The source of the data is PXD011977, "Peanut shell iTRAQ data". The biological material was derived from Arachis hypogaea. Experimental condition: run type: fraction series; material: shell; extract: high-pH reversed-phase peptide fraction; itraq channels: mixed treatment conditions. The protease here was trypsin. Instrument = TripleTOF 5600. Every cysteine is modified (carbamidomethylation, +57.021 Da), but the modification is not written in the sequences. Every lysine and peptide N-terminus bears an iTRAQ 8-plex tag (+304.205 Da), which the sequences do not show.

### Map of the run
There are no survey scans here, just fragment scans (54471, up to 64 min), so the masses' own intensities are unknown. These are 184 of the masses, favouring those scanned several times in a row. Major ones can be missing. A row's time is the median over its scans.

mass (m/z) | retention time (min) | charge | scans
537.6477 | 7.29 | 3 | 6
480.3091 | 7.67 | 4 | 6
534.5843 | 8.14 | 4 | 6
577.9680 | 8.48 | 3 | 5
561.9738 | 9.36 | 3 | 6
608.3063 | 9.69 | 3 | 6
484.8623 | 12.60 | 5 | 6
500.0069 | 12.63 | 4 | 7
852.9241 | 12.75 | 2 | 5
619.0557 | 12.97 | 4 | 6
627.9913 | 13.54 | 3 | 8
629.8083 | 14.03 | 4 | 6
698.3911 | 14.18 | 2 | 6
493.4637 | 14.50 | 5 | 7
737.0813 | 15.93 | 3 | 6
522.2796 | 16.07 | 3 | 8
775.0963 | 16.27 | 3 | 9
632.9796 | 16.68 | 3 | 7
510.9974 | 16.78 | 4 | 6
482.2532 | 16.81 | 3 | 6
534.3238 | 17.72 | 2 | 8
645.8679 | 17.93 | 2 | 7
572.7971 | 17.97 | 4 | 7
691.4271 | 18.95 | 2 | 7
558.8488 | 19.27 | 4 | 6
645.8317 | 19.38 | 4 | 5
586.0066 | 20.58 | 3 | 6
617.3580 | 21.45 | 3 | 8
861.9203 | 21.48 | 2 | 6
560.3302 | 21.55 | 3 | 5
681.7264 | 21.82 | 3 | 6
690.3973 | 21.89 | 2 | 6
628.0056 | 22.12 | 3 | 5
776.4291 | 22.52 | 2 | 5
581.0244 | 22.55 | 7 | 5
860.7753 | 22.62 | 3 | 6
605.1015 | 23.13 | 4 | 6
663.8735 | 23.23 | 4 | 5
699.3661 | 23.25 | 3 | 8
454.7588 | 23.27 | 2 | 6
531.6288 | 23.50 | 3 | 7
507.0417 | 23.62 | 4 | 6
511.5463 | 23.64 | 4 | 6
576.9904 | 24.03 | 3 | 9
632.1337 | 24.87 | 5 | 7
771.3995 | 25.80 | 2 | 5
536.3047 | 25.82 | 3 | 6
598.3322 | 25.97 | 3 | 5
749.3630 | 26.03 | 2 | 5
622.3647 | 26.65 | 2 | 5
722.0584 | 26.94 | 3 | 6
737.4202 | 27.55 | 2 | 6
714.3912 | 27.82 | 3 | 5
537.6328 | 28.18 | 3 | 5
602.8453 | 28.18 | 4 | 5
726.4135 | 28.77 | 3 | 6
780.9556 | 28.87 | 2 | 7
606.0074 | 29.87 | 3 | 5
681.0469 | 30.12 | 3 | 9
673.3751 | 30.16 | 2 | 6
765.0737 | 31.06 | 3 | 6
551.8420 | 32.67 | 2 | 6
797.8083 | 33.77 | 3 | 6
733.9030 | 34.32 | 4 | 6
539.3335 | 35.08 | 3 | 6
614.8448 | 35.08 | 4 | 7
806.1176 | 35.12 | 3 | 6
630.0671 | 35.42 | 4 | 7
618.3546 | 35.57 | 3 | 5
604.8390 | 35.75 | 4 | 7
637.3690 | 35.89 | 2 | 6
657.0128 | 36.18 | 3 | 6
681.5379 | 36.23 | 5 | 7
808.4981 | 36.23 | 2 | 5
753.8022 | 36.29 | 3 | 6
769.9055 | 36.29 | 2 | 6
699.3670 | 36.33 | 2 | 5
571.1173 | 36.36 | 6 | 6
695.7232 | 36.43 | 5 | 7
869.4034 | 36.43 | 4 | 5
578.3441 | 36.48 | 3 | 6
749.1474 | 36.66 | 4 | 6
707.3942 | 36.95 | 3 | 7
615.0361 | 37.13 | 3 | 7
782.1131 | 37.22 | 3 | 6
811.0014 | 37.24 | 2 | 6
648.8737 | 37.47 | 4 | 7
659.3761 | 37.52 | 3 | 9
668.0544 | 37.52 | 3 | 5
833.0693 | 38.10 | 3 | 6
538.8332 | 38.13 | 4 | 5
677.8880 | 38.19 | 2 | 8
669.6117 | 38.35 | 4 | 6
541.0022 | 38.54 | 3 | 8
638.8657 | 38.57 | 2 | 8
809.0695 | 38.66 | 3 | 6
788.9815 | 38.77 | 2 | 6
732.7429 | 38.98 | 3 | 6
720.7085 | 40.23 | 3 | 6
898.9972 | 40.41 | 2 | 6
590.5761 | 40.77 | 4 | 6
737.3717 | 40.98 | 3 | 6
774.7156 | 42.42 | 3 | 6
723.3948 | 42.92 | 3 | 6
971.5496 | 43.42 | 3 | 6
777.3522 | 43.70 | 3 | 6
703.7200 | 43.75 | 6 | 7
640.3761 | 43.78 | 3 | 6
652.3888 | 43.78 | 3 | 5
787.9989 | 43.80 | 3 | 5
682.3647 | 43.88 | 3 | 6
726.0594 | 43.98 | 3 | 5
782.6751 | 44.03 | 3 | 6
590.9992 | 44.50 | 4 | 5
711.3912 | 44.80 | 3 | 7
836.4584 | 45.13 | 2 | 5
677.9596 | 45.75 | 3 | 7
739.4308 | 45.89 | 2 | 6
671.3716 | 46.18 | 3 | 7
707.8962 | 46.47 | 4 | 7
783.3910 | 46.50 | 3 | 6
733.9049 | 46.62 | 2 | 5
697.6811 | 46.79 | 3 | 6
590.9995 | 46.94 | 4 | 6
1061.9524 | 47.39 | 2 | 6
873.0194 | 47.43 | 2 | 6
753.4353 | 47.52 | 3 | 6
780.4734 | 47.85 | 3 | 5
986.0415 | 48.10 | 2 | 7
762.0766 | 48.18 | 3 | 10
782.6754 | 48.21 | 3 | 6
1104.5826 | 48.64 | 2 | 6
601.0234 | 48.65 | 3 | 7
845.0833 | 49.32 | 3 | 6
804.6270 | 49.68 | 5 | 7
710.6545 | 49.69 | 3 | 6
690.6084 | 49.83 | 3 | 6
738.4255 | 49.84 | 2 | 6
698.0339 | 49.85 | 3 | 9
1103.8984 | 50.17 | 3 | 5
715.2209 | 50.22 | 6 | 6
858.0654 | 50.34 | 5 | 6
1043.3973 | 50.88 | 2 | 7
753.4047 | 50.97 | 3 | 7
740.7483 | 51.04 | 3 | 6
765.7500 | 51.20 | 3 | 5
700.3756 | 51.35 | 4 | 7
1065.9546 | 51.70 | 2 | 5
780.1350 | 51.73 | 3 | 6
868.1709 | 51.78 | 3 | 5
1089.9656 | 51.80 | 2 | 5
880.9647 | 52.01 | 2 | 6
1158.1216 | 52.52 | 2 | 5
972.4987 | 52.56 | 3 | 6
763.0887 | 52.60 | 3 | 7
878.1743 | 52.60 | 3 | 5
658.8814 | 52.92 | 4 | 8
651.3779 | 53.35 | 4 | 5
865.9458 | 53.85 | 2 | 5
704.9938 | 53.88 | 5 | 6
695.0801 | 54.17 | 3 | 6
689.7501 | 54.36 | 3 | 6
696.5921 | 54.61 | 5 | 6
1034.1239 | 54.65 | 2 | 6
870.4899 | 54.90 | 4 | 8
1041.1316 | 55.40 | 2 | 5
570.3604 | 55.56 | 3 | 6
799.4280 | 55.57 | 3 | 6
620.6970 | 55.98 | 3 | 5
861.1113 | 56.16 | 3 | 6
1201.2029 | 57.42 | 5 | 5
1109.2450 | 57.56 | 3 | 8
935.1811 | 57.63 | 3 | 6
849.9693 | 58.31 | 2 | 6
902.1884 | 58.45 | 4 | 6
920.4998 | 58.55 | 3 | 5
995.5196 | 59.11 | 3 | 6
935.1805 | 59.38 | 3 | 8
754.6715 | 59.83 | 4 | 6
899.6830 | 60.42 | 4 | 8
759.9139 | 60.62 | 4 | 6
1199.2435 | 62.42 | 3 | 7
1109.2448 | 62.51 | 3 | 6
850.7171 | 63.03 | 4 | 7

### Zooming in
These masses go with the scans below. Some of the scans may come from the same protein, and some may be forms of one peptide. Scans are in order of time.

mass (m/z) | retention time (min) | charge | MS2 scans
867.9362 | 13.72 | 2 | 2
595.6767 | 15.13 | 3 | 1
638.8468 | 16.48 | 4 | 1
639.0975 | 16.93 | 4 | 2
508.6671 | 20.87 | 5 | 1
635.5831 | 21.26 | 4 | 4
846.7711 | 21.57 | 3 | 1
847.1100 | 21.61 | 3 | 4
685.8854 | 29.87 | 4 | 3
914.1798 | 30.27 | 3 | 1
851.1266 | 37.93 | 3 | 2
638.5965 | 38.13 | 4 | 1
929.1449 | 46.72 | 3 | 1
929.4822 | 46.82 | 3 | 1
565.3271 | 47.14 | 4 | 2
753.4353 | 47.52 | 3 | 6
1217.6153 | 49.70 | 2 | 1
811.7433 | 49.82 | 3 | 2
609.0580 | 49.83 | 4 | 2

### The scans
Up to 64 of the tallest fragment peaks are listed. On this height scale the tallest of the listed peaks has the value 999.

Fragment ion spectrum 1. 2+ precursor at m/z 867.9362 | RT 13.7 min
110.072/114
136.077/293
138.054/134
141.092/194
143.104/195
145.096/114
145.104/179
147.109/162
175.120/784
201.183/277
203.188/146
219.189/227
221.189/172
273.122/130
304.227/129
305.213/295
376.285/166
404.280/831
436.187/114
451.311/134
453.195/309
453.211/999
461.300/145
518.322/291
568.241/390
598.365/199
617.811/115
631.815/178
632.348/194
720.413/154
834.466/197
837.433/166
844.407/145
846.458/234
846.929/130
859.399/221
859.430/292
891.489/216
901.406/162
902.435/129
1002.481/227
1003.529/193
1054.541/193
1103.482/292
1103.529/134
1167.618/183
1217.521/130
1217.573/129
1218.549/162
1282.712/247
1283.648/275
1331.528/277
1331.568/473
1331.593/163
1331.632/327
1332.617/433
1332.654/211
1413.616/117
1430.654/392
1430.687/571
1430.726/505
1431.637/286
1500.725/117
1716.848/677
Peak identities: 175.120 y1 | 453.211 y3 | 568.241 y4 | 901.406 y7 | 1103.482 y9 | 1217.521 y10 | 1331.593 y11 | 404.280 b1 | 518.322 b2 | 834.466 b5 | 891.489 b6 | 1054.541 b7 | 1167.618 b8 | 273.122 y2-NH3 | 436.187 y3-NH3 | 376.285 a1 | 859.430 prec-NH3(2+) | 136.077 Imm-Y | 305.213 cleaved tag
Top candidate: VNNTTGYIDYDR
Estimated probability: 99%
Protein: Serine hydroxymethyltransferase (Ahy_B03g061764, A0A444ZRW6)

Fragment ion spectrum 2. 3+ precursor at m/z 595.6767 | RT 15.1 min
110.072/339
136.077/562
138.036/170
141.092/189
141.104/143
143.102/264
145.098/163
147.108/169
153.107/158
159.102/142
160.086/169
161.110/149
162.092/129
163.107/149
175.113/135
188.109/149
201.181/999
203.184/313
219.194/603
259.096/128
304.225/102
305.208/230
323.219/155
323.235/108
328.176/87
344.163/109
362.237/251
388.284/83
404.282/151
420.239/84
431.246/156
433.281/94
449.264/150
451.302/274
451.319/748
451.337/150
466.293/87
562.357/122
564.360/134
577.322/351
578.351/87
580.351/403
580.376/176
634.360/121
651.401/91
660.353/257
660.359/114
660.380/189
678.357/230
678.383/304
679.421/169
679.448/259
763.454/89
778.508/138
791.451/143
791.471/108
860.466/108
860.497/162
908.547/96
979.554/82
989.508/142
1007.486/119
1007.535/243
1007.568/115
Peak identities: 451.319 y1 | 580.351 y2 | 679.421 y3 | 778.508 y4 | 362.237 b1 | 449.264 b2 | 577.322 b3 | 678.383 b4 | 791.451 b5 | 1007.535 b7 | 562.357 y2-H2O | 660.380 y9-NH3(2+) | 660.359 b4-H2O | 860.466 b6-H2O | 989.508 b7-H2O
Top candidate: GSQTLSEVVEK
Estimated probability: 99%
Protein: Glycosyltransferase (Ahy_B04g073551, A0A444ZQY2)

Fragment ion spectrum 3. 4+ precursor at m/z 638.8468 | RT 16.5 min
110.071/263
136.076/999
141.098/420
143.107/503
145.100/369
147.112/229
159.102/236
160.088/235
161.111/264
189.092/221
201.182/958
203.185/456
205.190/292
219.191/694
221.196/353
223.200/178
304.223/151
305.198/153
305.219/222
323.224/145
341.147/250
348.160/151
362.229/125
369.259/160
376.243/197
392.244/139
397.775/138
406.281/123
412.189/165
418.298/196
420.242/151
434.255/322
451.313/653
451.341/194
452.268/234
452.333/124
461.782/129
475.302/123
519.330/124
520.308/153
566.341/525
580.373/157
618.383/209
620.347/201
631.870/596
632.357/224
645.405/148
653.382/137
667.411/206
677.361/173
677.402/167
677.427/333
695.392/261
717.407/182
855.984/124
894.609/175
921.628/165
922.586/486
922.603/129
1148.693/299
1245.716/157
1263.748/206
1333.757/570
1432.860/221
Peak identities: 451.313 y1 | 566.341 y2 | 695.392 y3 | 369.259 b1(2+) | 397.775 b2(2+) | 922.586 b3 | 1148.693 b5 | 631.870 b6(2+) | 1333.757 b7 | 1432.860 b8 | 855.984 b10(2+) | 1245.716 b6-NH3 | 894.609 a3 | 341.147 internal PEN | 136.076 Imm-Y
Top candidate: KGQPENAVYDFEDK
Estimated probability: 99%
Protein: Serine hydroxymethyltransferase (Ahy_B03g061764, A0A444ZRW6)

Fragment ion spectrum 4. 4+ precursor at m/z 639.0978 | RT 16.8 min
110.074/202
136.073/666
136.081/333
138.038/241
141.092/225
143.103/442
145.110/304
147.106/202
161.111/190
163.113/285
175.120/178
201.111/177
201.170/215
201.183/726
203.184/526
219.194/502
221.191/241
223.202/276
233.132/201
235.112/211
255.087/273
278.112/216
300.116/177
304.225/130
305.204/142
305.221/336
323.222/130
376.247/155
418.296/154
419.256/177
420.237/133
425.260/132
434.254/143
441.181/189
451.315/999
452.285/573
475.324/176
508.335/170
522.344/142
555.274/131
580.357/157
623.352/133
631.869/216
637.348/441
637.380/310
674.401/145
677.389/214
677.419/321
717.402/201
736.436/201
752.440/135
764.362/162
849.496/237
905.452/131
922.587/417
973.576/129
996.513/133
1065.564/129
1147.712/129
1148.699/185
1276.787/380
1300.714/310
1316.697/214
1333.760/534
Peak identities: no assignments
Top candidate: none found

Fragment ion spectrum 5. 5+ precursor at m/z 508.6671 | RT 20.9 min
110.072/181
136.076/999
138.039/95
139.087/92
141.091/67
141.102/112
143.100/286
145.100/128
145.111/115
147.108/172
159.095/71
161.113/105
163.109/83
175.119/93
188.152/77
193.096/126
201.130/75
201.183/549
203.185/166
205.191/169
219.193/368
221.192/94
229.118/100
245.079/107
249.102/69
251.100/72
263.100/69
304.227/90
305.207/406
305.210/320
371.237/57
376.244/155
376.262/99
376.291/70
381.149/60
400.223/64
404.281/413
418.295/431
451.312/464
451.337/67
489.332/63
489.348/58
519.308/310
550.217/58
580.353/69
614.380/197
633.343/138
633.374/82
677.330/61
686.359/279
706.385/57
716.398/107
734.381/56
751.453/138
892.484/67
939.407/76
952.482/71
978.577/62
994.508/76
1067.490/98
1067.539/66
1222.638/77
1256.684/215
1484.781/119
Peak identities: 451.312 y1 | 580.353 y2 | 978.577 y5 | 1256.684 y7 | 686.359 y8(2+) | 1484.781 y9 | 404.281 b1 | 519.308 b2 | 633.343 b3 | 892.484 b6 | 734.381 y9-NH3(2+) | 716.398 b4-H2O | 376.291 a1 | 136.076 Imm-Y | 305.210 cleaved tag
Top candidate: VN[Deamidated]NTTGYIDYDRLEEK
Estimated probability: 95%
Protein: Serine hydroxymethyltransferase (Ahy_B03g061764, A0A444ZRW6)

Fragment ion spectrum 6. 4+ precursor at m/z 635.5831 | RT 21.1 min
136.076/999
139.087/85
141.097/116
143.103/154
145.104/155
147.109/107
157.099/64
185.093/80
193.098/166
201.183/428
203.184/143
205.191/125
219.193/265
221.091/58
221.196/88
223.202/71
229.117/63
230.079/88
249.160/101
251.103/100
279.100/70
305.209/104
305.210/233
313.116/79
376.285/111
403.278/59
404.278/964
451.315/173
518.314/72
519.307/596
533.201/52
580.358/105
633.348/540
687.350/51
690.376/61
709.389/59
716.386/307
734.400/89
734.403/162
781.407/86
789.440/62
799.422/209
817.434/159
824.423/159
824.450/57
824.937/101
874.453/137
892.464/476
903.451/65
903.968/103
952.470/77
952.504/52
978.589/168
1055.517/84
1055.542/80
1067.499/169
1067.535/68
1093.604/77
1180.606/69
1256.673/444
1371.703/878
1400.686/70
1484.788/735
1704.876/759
The same neutral mass as scan 5, at another charge and at about the same time. The peaks in common include that scan's b2, b3, b6, y1, y2, y5, y7 and y9.
Peak identities: 451.315 y1 | 580.358 y2 | 978.589 y5 | 1093.604 y6 | 1256.673 y7 | 1371.703 y8 | 1484.788 y9 | 824.423 y10(2+) | 1704.876 y11 | 903.451 y12(2+) | 404.278 b1 | 519.307 b2 | 633.348 b3 | 734.400 b4 | 892.464 b6 | 1055.542 b7 | 716.386 b4-H2O | 817.434 b5-H2O | 874.453 b6-H2O | 376.285 a1 | 193.098 internal GY-CO | 221.091 internal GY | 229.117 internal ID | 136.076 Imm-Y | 305.210 cleaved tag
Top candidate: VN[Deamidated]NTTGYIDYDRLEEK
Estimated probability: 85%
Close rivals: VNN[Deamidated]TTGYIDYDRLEEK (prob. 15%)
Protein: Serine hydroxymethyltransferase (Ahy_B03g061764, A0A444ZRW6)

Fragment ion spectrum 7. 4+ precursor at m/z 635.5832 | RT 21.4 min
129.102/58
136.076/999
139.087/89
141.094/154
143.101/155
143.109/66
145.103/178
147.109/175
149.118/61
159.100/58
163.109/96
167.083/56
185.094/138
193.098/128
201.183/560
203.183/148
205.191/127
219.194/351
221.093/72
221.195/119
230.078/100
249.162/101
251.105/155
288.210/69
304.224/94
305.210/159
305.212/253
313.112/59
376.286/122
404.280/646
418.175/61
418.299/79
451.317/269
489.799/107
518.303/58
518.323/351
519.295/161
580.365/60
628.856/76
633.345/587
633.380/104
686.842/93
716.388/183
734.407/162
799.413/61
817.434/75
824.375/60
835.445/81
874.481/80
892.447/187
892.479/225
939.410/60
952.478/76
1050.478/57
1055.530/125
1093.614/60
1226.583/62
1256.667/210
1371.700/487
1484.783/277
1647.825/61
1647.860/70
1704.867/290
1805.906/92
Same precursor as scan 6 and at about the same time. A modification may sit on another residue here, which would move the fragments between the two sites. Shared peaks include scan 6's b7, y1, y2, y6, y7, y8, y9 and y11.
Peak identities: 451.317 y1 | 580.365 y2 | 489.799 y5(2+) | 1093.614 y6 | 1256.667 y7 | 628.856 y7(2+) | 1371.700 y8 | 1484.783 y9 | 1647.860 y10 | 1704.867 y11 | 1805.906 y12 | 404.280 b1 | 518.323 b2 | 633.345 b3 | 734.407 b4 | 835.445 b5 | 892.479 b6 | 1055.530 b7 | 716.388 b4-H2O | 817.434 b5-H2O | 376.286 a1 | 193.098 internal GY-CO | 221.093 internal GY | 230.078 internal NN[Deamidated] | 136.076 Imm-Y | 305.212 cleaved tag
Top candidate: VNN[Deamidated]TTGYIDYDRLEEK
Estimated probability: 98%
Protein: Serine hydroxymethyltransferase (Ahy_B03g061764, A0A444ZRW6)

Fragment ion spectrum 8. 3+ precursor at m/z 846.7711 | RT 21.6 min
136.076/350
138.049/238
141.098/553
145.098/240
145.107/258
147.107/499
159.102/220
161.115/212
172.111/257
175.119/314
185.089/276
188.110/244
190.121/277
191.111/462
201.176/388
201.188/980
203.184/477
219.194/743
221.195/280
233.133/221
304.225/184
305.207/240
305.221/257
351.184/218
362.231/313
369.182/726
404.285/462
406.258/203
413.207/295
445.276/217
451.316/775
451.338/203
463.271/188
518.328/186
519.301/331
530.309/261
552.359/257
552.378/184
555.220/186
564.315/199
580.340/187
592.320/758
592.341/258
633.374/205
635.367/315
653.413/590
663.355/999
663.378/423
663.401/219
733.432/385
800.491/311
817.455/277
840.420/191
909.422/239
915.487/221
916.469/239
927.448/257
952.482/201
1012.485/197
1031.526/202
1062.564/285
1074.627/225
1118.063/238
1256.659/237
Compared with scan 5, the neutral mass is about 1.01 Da lighter. Shared peaks include scan 5's b1, y1 and y7.
Peak identities: 451.316 y1 | 1256.659 y7 | 404.285 b1 | 518.328 b2 | 733.432 b4 | 915.487 b13(2+) | 817.455 b5-NH3 | 136.076 Imm-Y
Top candidate: VNNTTGYIDYDRLEEK
Estimated probability: 90%
Protein: Serine hydroxymethyltransferase (Ahy_B03g061764, A0A444ZRW6)

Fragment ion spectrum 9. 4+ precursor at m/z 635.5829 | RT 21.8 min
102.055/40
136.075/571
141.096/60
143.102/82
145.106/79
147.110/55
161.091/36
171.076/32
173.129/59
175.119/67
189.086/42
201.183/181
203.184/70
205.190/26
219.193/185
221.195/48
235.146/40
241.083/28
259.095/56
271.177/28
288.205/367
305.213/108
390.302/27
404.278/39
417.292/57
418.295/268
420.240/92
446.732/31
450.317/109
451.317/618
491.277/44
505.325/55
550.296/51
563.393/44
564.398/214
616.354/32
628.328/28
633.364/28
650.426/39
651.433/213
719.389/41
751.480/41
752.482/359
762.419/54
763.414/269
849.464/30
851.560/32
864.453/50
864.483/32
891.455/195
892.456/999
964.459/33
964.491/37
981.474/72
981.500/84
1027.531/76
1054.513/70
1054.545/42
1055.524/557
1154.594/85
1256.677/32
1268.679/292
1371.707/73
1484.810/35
Peak identities: 451.317 y1 | 1256.677 y7 | 1371.707 y8 | 1484.810 y9 | 404.278 b1 | 892.456 b6 | 1055.524 b7 | 1027.531 a7 | 102.055 Imm-E | 136.075 Imm-Y | 305.213 cleaved tag
Top candidate: VN[Deamidated]NTTGYIDYDRLEEK
Estimated probability: 25%
Close rivals: VNN[Deamidated]TTGYIDYDRLEEK (prob. 20%)
Protein: Serine hydroxymethyltransferase (Ahy_B03g061764, A0A444ZRW6), if the peptide is right

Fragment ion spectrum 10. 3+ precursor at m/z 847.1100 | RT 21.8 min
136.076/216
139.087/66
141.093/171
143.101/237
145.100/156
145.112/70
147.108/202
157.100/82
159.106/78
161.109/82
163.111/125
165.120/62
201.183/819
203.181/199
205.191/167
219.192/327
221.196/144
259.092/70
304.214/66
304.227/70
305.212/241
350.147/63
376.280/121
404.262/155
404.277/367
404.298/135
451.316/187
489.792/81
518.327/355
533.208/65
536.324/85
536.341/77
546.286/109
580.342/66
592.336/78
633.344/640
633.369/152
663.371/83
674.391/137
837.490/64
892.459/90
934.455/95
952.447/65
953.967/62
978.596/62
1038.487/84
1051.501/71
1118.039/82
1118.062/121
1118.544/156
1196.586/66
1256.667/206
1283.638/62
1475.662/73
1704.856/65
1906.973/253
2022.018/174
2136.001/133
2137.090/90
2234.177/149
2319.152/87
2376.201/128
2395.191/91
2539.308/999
The same neutral mass as scan 7, at another charge and at about the same time. Shared peaks include scan 7's b1, b2, b3, b6, y1, y5(2+), y7 and y11.
Peak identities: 451.316 y1 | 978.596 y5 | 489.792 y5(2+) | 1256.667 y7 | 1704.856 y11 | 1906.973 y13 | 953.967 y13(2+) | 2022.018 y14 | 2136.001 y15 | 404.277 b1 | 518.327 b2 | 633.344 b3 | 892.459 b6 | 1283.638 b9 | 1038.487 b7-NH3 | 376.280 a1 | 136.076 Imm-Y | 305.212 cleaved tag
Top candidate: VNN[Deamidated]TTGYIDYDRLEEK
Estimated probability: 95%
Protein: Serine hydroxymethyltransferase (Ahy_B03g061764, A0A444ZRW6)

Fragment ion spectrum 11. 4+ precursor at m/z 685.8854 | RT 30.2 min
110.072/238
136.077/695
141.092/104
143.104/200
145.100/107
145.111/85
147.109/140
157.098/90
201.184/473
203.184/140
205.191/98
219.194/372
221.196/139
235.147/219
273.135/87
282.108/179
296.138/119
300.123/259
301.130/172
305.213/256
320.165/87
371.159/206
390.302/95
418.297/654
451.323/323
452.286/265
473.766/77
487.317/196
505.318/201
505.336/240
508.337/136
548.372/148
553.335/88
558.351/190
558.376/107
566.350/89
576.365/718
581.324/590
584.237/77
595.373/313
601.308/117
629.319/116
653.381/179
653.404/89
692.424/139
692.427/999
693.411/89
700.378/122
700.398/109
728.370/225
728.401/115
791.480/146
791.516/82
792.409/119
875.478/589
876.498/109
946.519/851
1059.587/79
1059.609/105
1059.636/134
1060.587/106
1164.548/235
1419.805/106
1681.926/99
Peak identities: 451.323 y1 | 508.337 y2 | 595.373 y3 | 692.424 y4 | 791.480 y5 | 1419.805 y11 | 1681.926 y13 | 418.297 b1 | 505.336 b2 | 576.365 b3 | 875.478 b6 | 946.519 b7 | 1059.609 b8 | 487.317 b2-H2O | 558.351 b3-H2O | 390.302 a1 | 548.372 a3 | 157.098 internal VG | 273.135 internal HY-CO | 282.108 internal PSD-H2O | 296.138 internal GTH | 300.123 internal PSD | 301.130 internal HY | 371.159 internal APSD | 110.072 Imm-H | 136.077 Imm-Y | 305.213 cleaved tag
Top candidate: ISAPSDAIYVGLGTHYVPSGK
Estimated probability: 99%
Protein: 3-hydroxyisobutyryl-CoA hydrolase (Ahy_A03g014327, A0A445DXE5)

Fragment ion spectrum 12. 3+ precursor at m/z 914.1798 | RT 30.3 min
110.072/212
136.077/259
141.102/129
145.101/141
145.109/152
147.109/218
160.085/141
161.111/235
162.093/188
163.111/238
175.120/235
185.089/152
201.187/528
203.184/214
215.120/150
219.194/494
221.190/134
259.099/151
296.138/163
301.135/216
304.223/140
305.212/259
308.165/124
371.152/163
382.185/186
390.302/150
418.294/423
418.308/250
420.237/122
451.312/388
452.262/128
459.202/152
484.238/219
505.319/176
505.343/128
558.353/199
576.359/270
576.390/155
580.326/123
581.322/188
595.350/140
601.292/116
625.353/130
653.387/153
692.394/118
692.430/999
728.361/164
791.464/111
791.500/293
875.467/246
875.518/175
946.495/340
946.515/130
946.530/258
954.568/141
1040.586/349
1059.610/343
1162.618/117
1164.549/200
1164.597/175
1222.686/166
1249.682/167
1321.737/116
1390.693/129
The same neutral mass as scan 11, in a different charge state and at about the same time. The peaks in common include that scan's b1, b3, b6, b7, b8, y1 and y4.
Peak identities: 451.312 y1 | 692.430 y4 | 791.500 y5 | 954.568 y6 | 1249.682 y9 | 625.353 y9(2+) | 418.294 b1 | 505.319 b2 | 576.359 b3 | 875.467 b6 | 946.515 b7 | 1059.610 b8 | 1222.686 b9 | 1321.737 b10 | 558.353 b3-H2O | 390.302 a1 | 296.138 internal GTH | 459.202 internal GTHY | 484.238 internal PSDAI | 110.072 Imm-H | 136.077 Imm-Y | 305.212 cleaved tag
Top candidate: ISAPSDAIYVGLGTHYVPSGK
Estimated probability: 99%
Protein: 3-hydroxyisobutyryl-CoA hydrolase (Ahy_A03g014327, A0A445DXE5)

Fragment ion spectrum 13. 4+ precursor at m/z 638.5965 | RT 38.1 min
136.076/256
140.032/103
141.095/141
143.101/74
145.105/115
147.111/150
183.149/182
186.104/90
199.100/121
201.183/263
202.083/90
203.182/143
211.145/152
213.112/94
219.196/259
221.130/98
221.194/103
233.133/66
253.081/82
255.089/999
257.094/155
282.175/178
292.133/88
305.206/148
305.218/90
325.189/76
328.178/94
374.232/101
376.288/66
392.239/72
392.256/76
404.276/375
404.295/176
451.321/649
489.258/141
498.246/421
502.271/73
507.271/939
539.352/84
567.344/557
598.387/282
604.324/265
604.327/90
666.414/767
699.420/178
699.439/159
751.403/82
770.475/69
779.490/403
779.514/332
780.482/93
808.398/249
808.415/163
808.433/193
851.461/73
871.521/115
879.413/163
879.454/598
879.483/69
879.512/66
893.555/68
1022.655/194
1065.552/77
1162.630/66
Peak identities: 451.321 y1 | 598.387 y2 | 699.439 y3 | 770.475 y4 | 871.521 y5 | 1162.630 y7 | 392.239 b1 | 507.271 b2 | 604.324 b3 | 751.403 b4 | 808.415 b5 | 879.454 b6 | 1065.552 b8 | 489.258 b2-H2O | 851.461 a6 | 325.189 internal NPL | 136.076 Imm-Y
Top candidate: SDPFGAVSNPLYQTATFK
Estimated probability: 99%
Protein: Cystathionine beta-lyase, chloroplastic (Ahy_A06g026877, A0A445CM19)

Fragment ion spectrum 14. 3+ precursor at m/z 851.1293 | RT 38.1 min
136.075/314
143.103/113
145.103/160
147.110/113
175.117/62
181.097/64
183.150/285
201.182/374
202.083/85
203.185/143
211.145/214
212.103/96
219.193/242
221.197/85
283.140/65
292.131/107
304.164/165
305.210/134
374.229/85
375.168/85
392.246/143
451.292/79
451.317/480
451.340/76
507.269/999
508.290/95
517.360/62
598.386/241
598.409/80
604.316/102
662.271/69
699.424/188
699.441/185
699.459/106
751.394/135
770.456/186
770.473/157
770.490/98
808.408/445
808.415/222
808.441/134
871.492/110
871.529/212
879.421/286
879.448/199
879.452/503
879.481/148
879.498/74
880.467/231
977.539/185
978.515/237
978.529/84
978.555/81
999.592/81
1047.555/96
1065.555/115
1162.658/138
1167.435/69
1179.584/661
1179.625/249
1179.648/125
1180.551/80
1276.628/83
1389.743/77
The same neutral mass as scan 13, at another charge and at about the same time. Shared peaks include scan 13's b5, b6, b8, y1, y2, y3, y4 and y5.
Peak identities: 451.317 y1 | 598.386 y2 | 699.441 y3 | 770.473 y4 | 871.529 y5 | 999.592 y6 | 1162.658 y7 | 392.246 b1 | 507.269 b2 | 604.316 b3 | 751.394 b4 | 808.415 b5 | 879.452 b6 | 978.515 b7 | 1065.555 b8 | 1179.584 b9 | 1276.628 b10 | 1389.743 b11 | 1047.555 b8-H2O | 183.150 internal PL-CO | 202.083 internal SN | 211.145 internal PL | 212.103 internal NP | 292.131 internal YQ | 136.075 Imm-Y | 305.210 cleaved tag
Top candidate: SDPFGAVSNPLYQTATFK
Estimated probability: 99%
Protein: Cystathionine beta-lyase, chloroplastic (Ahy_A06g026877, A0A445CM19)

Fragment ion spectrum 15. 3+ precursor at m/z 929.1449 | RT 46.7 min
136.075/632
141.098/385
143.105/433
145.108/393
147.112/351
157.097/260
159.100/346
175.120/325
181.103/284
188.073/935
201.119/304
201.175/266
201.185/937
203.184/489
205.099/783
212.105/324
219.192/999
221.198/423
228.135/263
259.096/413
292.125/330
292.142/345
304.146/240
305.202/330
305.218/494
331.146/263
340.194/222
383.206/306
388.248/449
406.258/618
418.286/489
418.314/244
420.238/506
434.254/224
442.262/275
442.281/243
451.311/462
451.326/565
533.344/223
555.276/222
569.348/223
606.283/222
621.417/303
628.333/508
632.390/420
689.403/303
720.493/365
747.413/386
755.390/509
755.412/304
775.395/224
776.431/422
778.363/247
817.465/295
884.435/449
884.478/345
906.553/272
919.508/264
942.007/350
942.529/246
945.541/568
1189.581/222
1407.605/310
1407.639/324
Peak identities: 205.099 y1 | 292.125 y2 | 406.258 b1 | 755.412 b3 | 884.435 b4 | 1189.581 b7 | 942.007 b10(2+) | 331.146 y3-H2O | 136.075 Imm-Y
Top candidate: TYWEFSAFKNPTVGAEGSW
Estimated probability: 90%
Protein: Proteasome subunit beta (Ahy_A05g025710, A0A445D987)

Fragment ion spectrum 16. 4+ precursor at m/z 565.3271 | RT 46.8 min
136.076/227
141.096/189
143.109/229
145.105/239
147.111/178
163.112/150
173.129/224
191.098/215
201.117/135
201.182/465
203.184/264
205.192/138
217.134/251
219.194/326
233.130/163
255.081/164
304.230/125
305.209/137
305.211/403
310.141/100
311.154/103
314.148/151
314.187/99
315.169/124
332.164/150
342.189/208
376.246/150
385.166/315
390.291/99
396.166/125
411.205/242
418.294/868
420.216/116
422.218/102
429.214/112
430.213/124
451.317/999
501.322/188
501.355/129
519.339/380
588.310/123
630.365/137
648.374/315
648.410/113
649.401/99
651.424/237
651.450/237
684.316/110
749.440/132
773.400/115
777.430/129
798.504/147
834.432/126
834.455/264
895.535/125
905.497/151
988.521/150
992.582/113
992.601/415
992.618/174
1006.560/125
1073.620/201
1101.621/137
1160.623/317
Peak identities: 451.317 y1 | 651.424 y3 | 798.504 y4 | 992.601 y6 | 418.294 b1 | 519.339 b2 | 648.374 b3 | 777.430 b4 | 834.455 b5 | 905.497 b6 | 630.365 b3-H2O | 988.521 b7-H2O | 1101.621 b8-H2O | 429.214 internal PPFS | 305.211 cleaved tag
Top candidate: ITEEGATLFPPFSLK
Estimated probability: 99%
Protein: Proteasome subunit beta (Ahy_A05g025710, A0A445D987)

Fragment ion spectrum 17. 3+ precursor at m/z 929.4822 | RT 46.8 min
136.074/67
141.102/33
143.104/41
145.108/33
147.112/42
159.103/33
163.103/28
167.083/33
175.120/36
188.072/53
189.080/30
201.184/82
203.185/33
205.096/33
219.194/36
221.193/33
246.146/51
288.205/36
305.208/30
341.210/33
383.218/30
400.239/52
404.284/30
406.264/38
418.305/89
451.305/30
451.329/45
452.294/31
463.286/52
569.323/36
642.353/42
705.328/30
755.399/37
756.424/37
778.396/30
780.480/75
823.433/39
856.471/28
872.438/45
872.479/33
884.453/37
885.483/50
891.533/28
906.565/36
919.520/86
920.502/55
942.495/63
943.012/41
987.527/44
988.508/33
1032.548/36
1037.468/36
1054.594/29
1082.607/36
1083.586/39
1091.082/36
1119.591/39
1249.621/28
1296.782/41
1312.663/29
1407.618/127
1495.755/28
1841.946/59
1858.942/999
Compared with scan 15, this peptide measures about 1.01 Da heavier. The peaks in common include that scan's b1, b3, b4 and y1. Shifted by that mass, divided by the ion's charge: scan 15's b10(2+) to 942.495.
Peak identities: 205.096 y1 | 705.328 y7 | 406.264 b1 | 569.323 b2 | 755.399 b3 | 884.453 b4 | 942.495 b10(2+) | 1091.082 b13(2+) | 1119.591 b14(2+) | 1032.548 b12-H2O(2+) | 136.074 Imm-Y
Top candidate: TYWEFSAFKN[Deamidated]PTVGAEGSW
Estimated probability: 65%
Protein: Proteasome subunit beta (Ahy_A05g025710, A0A445D987), if the peptide is right

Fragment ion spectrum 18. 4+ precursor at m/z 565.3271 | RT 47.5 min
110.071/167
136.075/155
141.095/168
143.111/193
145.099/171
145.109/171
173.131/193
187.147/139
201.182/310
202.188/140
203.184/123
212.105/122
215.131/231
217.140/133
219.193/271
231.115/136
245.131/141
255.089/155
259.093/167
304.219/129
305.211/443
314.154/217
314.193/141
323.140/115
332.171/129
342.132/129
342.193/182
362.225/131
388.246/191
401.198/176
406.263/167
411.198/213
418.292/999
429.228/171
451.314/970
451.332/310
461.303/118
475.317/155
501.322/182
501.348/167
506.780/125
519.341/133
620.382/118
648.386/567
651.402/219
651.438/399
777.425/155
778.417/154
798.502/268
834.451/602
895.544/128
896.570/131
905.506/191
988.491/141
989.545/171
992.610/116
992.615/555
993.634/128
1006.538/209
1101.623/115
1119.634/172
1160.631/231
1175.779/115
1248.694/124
The same precursor as scan 16. The peaks in common include that scan's b3, b4, b5, b6, y1, y3, y4 and y6.
Peak identities: 451.314 y1 | 651.438 y3 | 798.502 y4 | 895.544 y5 | 992.610 y6 | 418.292 b1 | 519.341 b2 | 648.386 b3 | 777.425 b4 | 834.451 b5 | 905.506 b6 | 1006.538 b7 | 1119.634 b8 | 1101.623 b8-H2O | 1248.694 b9-H2O | 620.382 a3 | 305.211 cleaved tag
Top candidate: ITEEGATLFPPFSLK
Estimated probability: 99%
Protein: Proteasome subunit beta (Ahy_A05g025710, A0A445D987)

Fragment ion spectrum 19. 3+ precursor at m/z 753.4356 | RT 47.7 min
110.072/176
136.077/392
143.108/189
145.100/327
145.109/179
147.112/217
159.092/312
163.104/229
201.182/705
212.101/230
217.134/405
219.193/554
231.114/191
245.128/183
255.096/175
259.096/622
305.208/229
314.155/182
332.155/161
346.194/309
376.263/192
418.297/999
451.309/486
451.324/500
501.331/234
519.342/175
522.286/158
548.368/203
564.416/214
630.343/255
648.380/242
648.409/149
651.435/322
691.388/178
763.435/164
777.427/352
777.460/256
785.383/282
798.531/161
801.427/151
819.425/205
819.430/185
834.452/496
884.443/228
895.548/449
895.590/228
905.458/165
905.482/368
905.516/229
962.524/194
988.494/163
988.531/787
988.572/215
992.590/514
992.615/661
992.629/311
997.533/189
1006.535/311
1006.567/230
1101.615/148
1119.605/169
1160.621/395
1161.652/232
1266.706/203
The same neutral mass as scan 16, at another charge. Shared peaks include that scan's b2, b3, b4, b5, b6, y1, y3 and y6.
Peak identities: 451.324 y1 | 651.435 y3 | 895.548 y5 | 992.615 y6 | 418.297 b1 | 519.342 b2 | 648.380 b3 | 777.427 b4 | 834.452 b5 | 905.482 b6 | 1006.535 b7 | 1119.605 b8 | 1266.706 b9 | 501.331 b2-H2O | 988.531 b7-H2O | 1101.615 b8-H2O
Top candidate: ITEEGATLFPPFSLK
Estimated probability: 99%
Protein: Proteasome subunit beta (Ahy_A05g025710, A0A445D987)

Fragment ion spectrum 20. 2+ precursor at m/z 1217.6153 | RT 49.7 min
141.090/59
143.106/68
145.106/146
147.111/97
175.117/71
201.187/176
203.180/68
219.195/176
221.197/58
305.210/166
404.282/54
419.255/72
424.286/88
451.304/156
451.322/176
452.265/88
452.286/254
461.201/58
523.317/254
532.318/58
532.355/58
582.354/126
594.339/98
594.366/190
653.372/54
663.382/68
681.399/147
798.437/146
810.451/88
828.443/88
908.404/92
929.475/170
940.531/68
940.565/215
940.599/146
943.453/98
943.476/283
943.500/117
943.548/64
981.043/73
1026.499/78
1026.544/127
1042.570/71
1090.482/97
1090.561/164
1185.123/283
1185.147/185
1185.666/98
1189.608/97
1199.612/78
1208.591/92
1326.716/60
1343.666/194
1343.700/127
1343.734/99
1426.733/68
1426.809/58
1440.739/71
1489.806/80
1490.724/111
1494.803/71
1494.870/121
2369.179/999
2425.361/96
Peak identities: 451.322 y1 | 582.354 y2 | 798.437 y4 | 929.475 y5 | 1042.570 y6 | 1189.608 y7 | 1343.700 y9 | 1490.724 y10 | 452.286 b1 | 523.317 b2 | 594.366 b3 | 681.399 b4 | 828.443 b5 | 943.476 b6 | 1426.733 y10-CH4SO | 663.382 b4-H2O | 810.451 b5-H2O | 1440.739 b11-CH4SO | 424.286 a1 | 1208.591 prec-NH3(2+)
Top candidate: FAASFDM[Oxidation]PGFLMSEMK with an M+1 precursor
Estimated probability: 99%
Protein: Serine hydroxymethyltransferase (Ahy_B03g061764, A0A444ZRW6)

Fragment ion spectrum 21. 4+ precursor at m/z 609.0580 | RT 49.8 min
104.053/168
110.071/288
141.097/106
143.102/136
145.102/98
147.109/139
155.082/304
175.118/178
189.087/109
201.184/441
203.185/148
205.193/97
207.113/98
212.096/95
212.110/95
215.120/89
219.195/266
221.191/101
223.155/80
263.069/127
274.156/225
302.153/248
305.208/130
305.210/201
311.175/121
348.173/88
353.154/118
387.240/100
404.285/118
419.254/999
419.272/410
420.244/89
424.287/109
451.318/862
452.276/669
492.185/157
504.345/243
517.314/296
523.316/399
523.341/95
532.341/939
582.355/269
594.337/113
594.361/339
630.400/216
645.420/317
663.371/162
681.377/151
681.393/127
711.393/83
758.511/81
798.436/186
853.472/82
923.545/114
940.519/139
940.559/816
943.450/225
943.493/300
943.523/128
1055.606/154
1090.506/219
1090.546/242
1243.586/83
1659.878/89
Peak identities: 451.318 y1 | 582.355 y2 | 711.393 y3 | 798.436 y4 | 452.276 b1 | 523.316 b2 | 594.361 b3 | 681.393 b4 | 943.493 b6 | 1090.506 b7 | 663.371 b4-H2O | 424.287 a1 | 104.053 Imm-M | 305.210 cleaved tag
Top candidate: FAASFDM[Oxidation]PGFLMSEMK
Estimated probability: 75%
Close rivals: FAASFDMPGFLM[Oxidation]SEMK (prob. 25%)
Protein: Serine hydroxymethyltransferase (Ahy_B03g061764, A0A444ZRW6)

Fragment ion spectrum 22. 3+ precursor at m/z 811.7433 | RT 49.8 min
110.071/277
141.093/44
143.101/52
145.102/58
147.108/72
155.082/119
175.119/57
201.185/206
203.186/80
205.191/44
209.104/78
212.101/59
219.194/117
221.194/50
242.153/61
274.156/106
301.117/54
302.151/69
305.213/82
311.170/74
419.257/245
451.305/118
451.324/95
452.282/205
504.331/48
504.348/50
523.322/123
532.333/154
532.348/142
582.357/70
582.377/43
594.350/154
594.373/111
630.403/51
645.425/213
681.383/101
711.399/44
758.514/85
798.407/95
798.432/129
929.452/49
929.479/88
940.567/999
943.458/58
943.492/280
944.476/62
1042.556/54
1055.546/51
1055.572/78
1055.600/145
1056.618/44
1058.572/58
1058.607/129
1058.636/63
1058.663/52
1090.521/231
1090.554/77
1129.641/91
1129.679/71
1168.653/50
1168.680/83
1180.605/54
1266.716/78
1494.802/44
Peak identities: 451.324 y1 | 582.357 y2 | 711.399 y3 | 798.432 y4 | 929.479 y5 | 1042.556 y6 | 452.282 b1 | 523.322 b2 | 594.350 b3 | 681.383 b4 | 943.492 b6 | 1090.521 b7 | 302.151 internal PGF | 305.213 cleaved tag
Top candidate: FAASFDM[Oxidation]PGFLMSEMK
Estimated probability: 99%
Protein: Serine hydroxymethyltransferase (Ahy_B03g061764, A0A444ZRW6)

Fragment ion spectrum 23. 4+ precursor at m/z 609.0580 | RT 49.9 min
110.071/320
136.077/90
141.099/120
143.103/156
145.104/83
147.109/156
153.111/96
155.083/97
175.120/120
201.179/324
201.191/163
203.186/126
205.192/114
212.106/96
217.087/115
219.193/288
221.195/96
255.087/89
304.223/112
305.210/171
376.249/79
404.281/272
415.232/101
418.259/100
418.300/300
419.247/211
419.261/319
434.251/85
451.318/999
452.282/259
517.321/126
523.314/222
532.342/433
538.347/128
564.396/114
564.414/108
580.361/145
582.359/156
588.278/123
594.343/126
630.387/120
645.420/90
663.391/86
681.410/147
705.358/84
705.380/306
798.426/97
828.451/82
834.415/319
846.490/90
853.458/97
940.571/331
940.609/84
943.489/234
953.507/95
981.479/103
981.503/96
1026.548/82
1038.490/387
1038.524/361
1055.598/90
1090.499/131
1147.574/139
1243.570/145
The same neutral mass as scan 22, at another charge and at about the same time. Recurring here: that scan's b1, b2, b6, b7, y1, y2 and y4.
Peak identities: 451.318 y1 | 582.359 y2 | 798.426 y4 | 452.282 b1 | 523.314 b2 | 828.451 b5 | 943.489 b6 | 1090.499 b7 | 305.210 cleaved tag
Top candidate: FAASFDM[Oxidation]PGFLMSEMK
Estimated probability: 55%
Close rivals: FAASFDMPGFLM[Oxidation]SEMK (prob. 45%)
Protein: Serine hydroxymethyltransferase (Ahy_B03g061764, A0A444ZRW6)

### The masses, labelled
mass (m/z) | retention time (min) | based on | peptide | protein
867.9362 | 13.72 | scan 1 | VNNTTGYIDYDR | Serine hydroxymethyltransferase (A0A444ZRW6)
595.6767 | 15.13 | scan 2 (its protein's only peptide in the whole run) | GSQTLSEVVEK | Glycosyltransferase (A0A444ZQY2) (rests on one peptide)
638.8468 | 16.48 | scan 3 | KGQPENAVYDFEDK | Serine hydroxymethyltransferase (A0A444ZRW6)
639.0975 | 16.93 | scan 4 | not assigned | -
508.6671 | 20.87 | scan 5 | VN[Deamidated]NTTGYIDYDRLEEK | Serine hydroxymethyltransferase (A0A444ZRW6)
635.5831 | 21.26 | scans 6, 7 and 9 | VNN[Deamidated]TTGYIDYDRLEEK | Serine hydroxymethyltransferase (A0A444ZRW6)
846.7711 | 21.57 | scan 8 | VNNTTGYIDYDRLEEK | Serine hydroxymethyltransferase (A0A444ZRW6)
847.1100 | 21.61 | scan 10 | VNN[Deamidated]TTGYIDYDRLEEK | Serine hydroxymethyltransferase (A0A444ZRW6)
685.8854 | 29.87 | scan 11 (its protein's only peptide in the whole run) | ISAPSDAIYVGLGTHYVPSGK | 3-hydroxyisobutyryl-CoA hydrolase (A0A445DXE5) (rests on one peptide)
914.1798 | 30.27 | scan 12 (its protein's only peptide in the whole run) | ISAPSDAIYVGLGTHYVPSGK | 3-hydroxyisobutyryl-CoA hydrolase (A0A445DXE5) (rests on one peptide)
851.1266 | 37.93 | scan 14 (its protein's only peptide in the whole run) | SDPFGAVSNPLYQTATFK | Cystathionine beta-lyase, chloroplastic (A0A445CM19) (rests on one peptide)
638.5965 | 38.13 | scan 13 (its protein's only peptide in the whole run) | SDPFGAVSNPLYQTATFK | Cystathionine beta-lyase, chloroplastic (A0A445CM19) (rests on one peptide)
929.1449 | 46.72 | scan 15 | TYWEFSAFKNPTVGAEGSW | Proteasome subunit beta (A0A445D987)
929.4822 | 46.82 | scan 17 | TYWEFSAFKN[Deamidated]PTVGAEGSW (uncertain) | Proteasome subunit beta (A0A445D987), if the peptide is right
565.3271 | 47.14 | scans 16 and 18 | ITEEGATLFPPFSLK | Proteasome subunit beta (A0A445D987)
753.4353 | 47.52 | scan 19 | ITEEGATLFPPFSLK | Proteasome subunit beta (A0A445D987)
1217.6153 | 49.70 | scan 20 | FAASFDM[Oxidation]PGFLMSEMK with an M+1 precursor | Serine hydroxymethyltransferase (A0A444ZRW6)
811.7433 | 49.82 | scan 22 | FAASFDM[Oxidation]PGFLMSEMK | Serine hydroxymethyltransferase (A0A444ZRW6)
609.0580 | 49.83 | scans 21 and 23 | FAASFDM[Oxidation]PGFLMSEMK (site uncertain) | Serine hydroxymethyltransferase (A0A444ZRW6)

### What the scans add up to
- Scans 1, 3, 5, 6, 7, 8, 10, 20, 21, 22 and 23: 4 peptides of Serine hydroxymethyltransferase (Ahy_B03g061764, A0A444ZRW6). These scans cover residues 161-176, 265-278 and 456-471 of its 474 residues. Scan 9 may belong here too.
- Scans 15, 16, 18 and 19: 2 peptides of Proteasome subunit beta (Ahy_A05g025710, A0A445D987). These scans cover residues 203-236 of its 236 residues. Scan 17 may belong here too.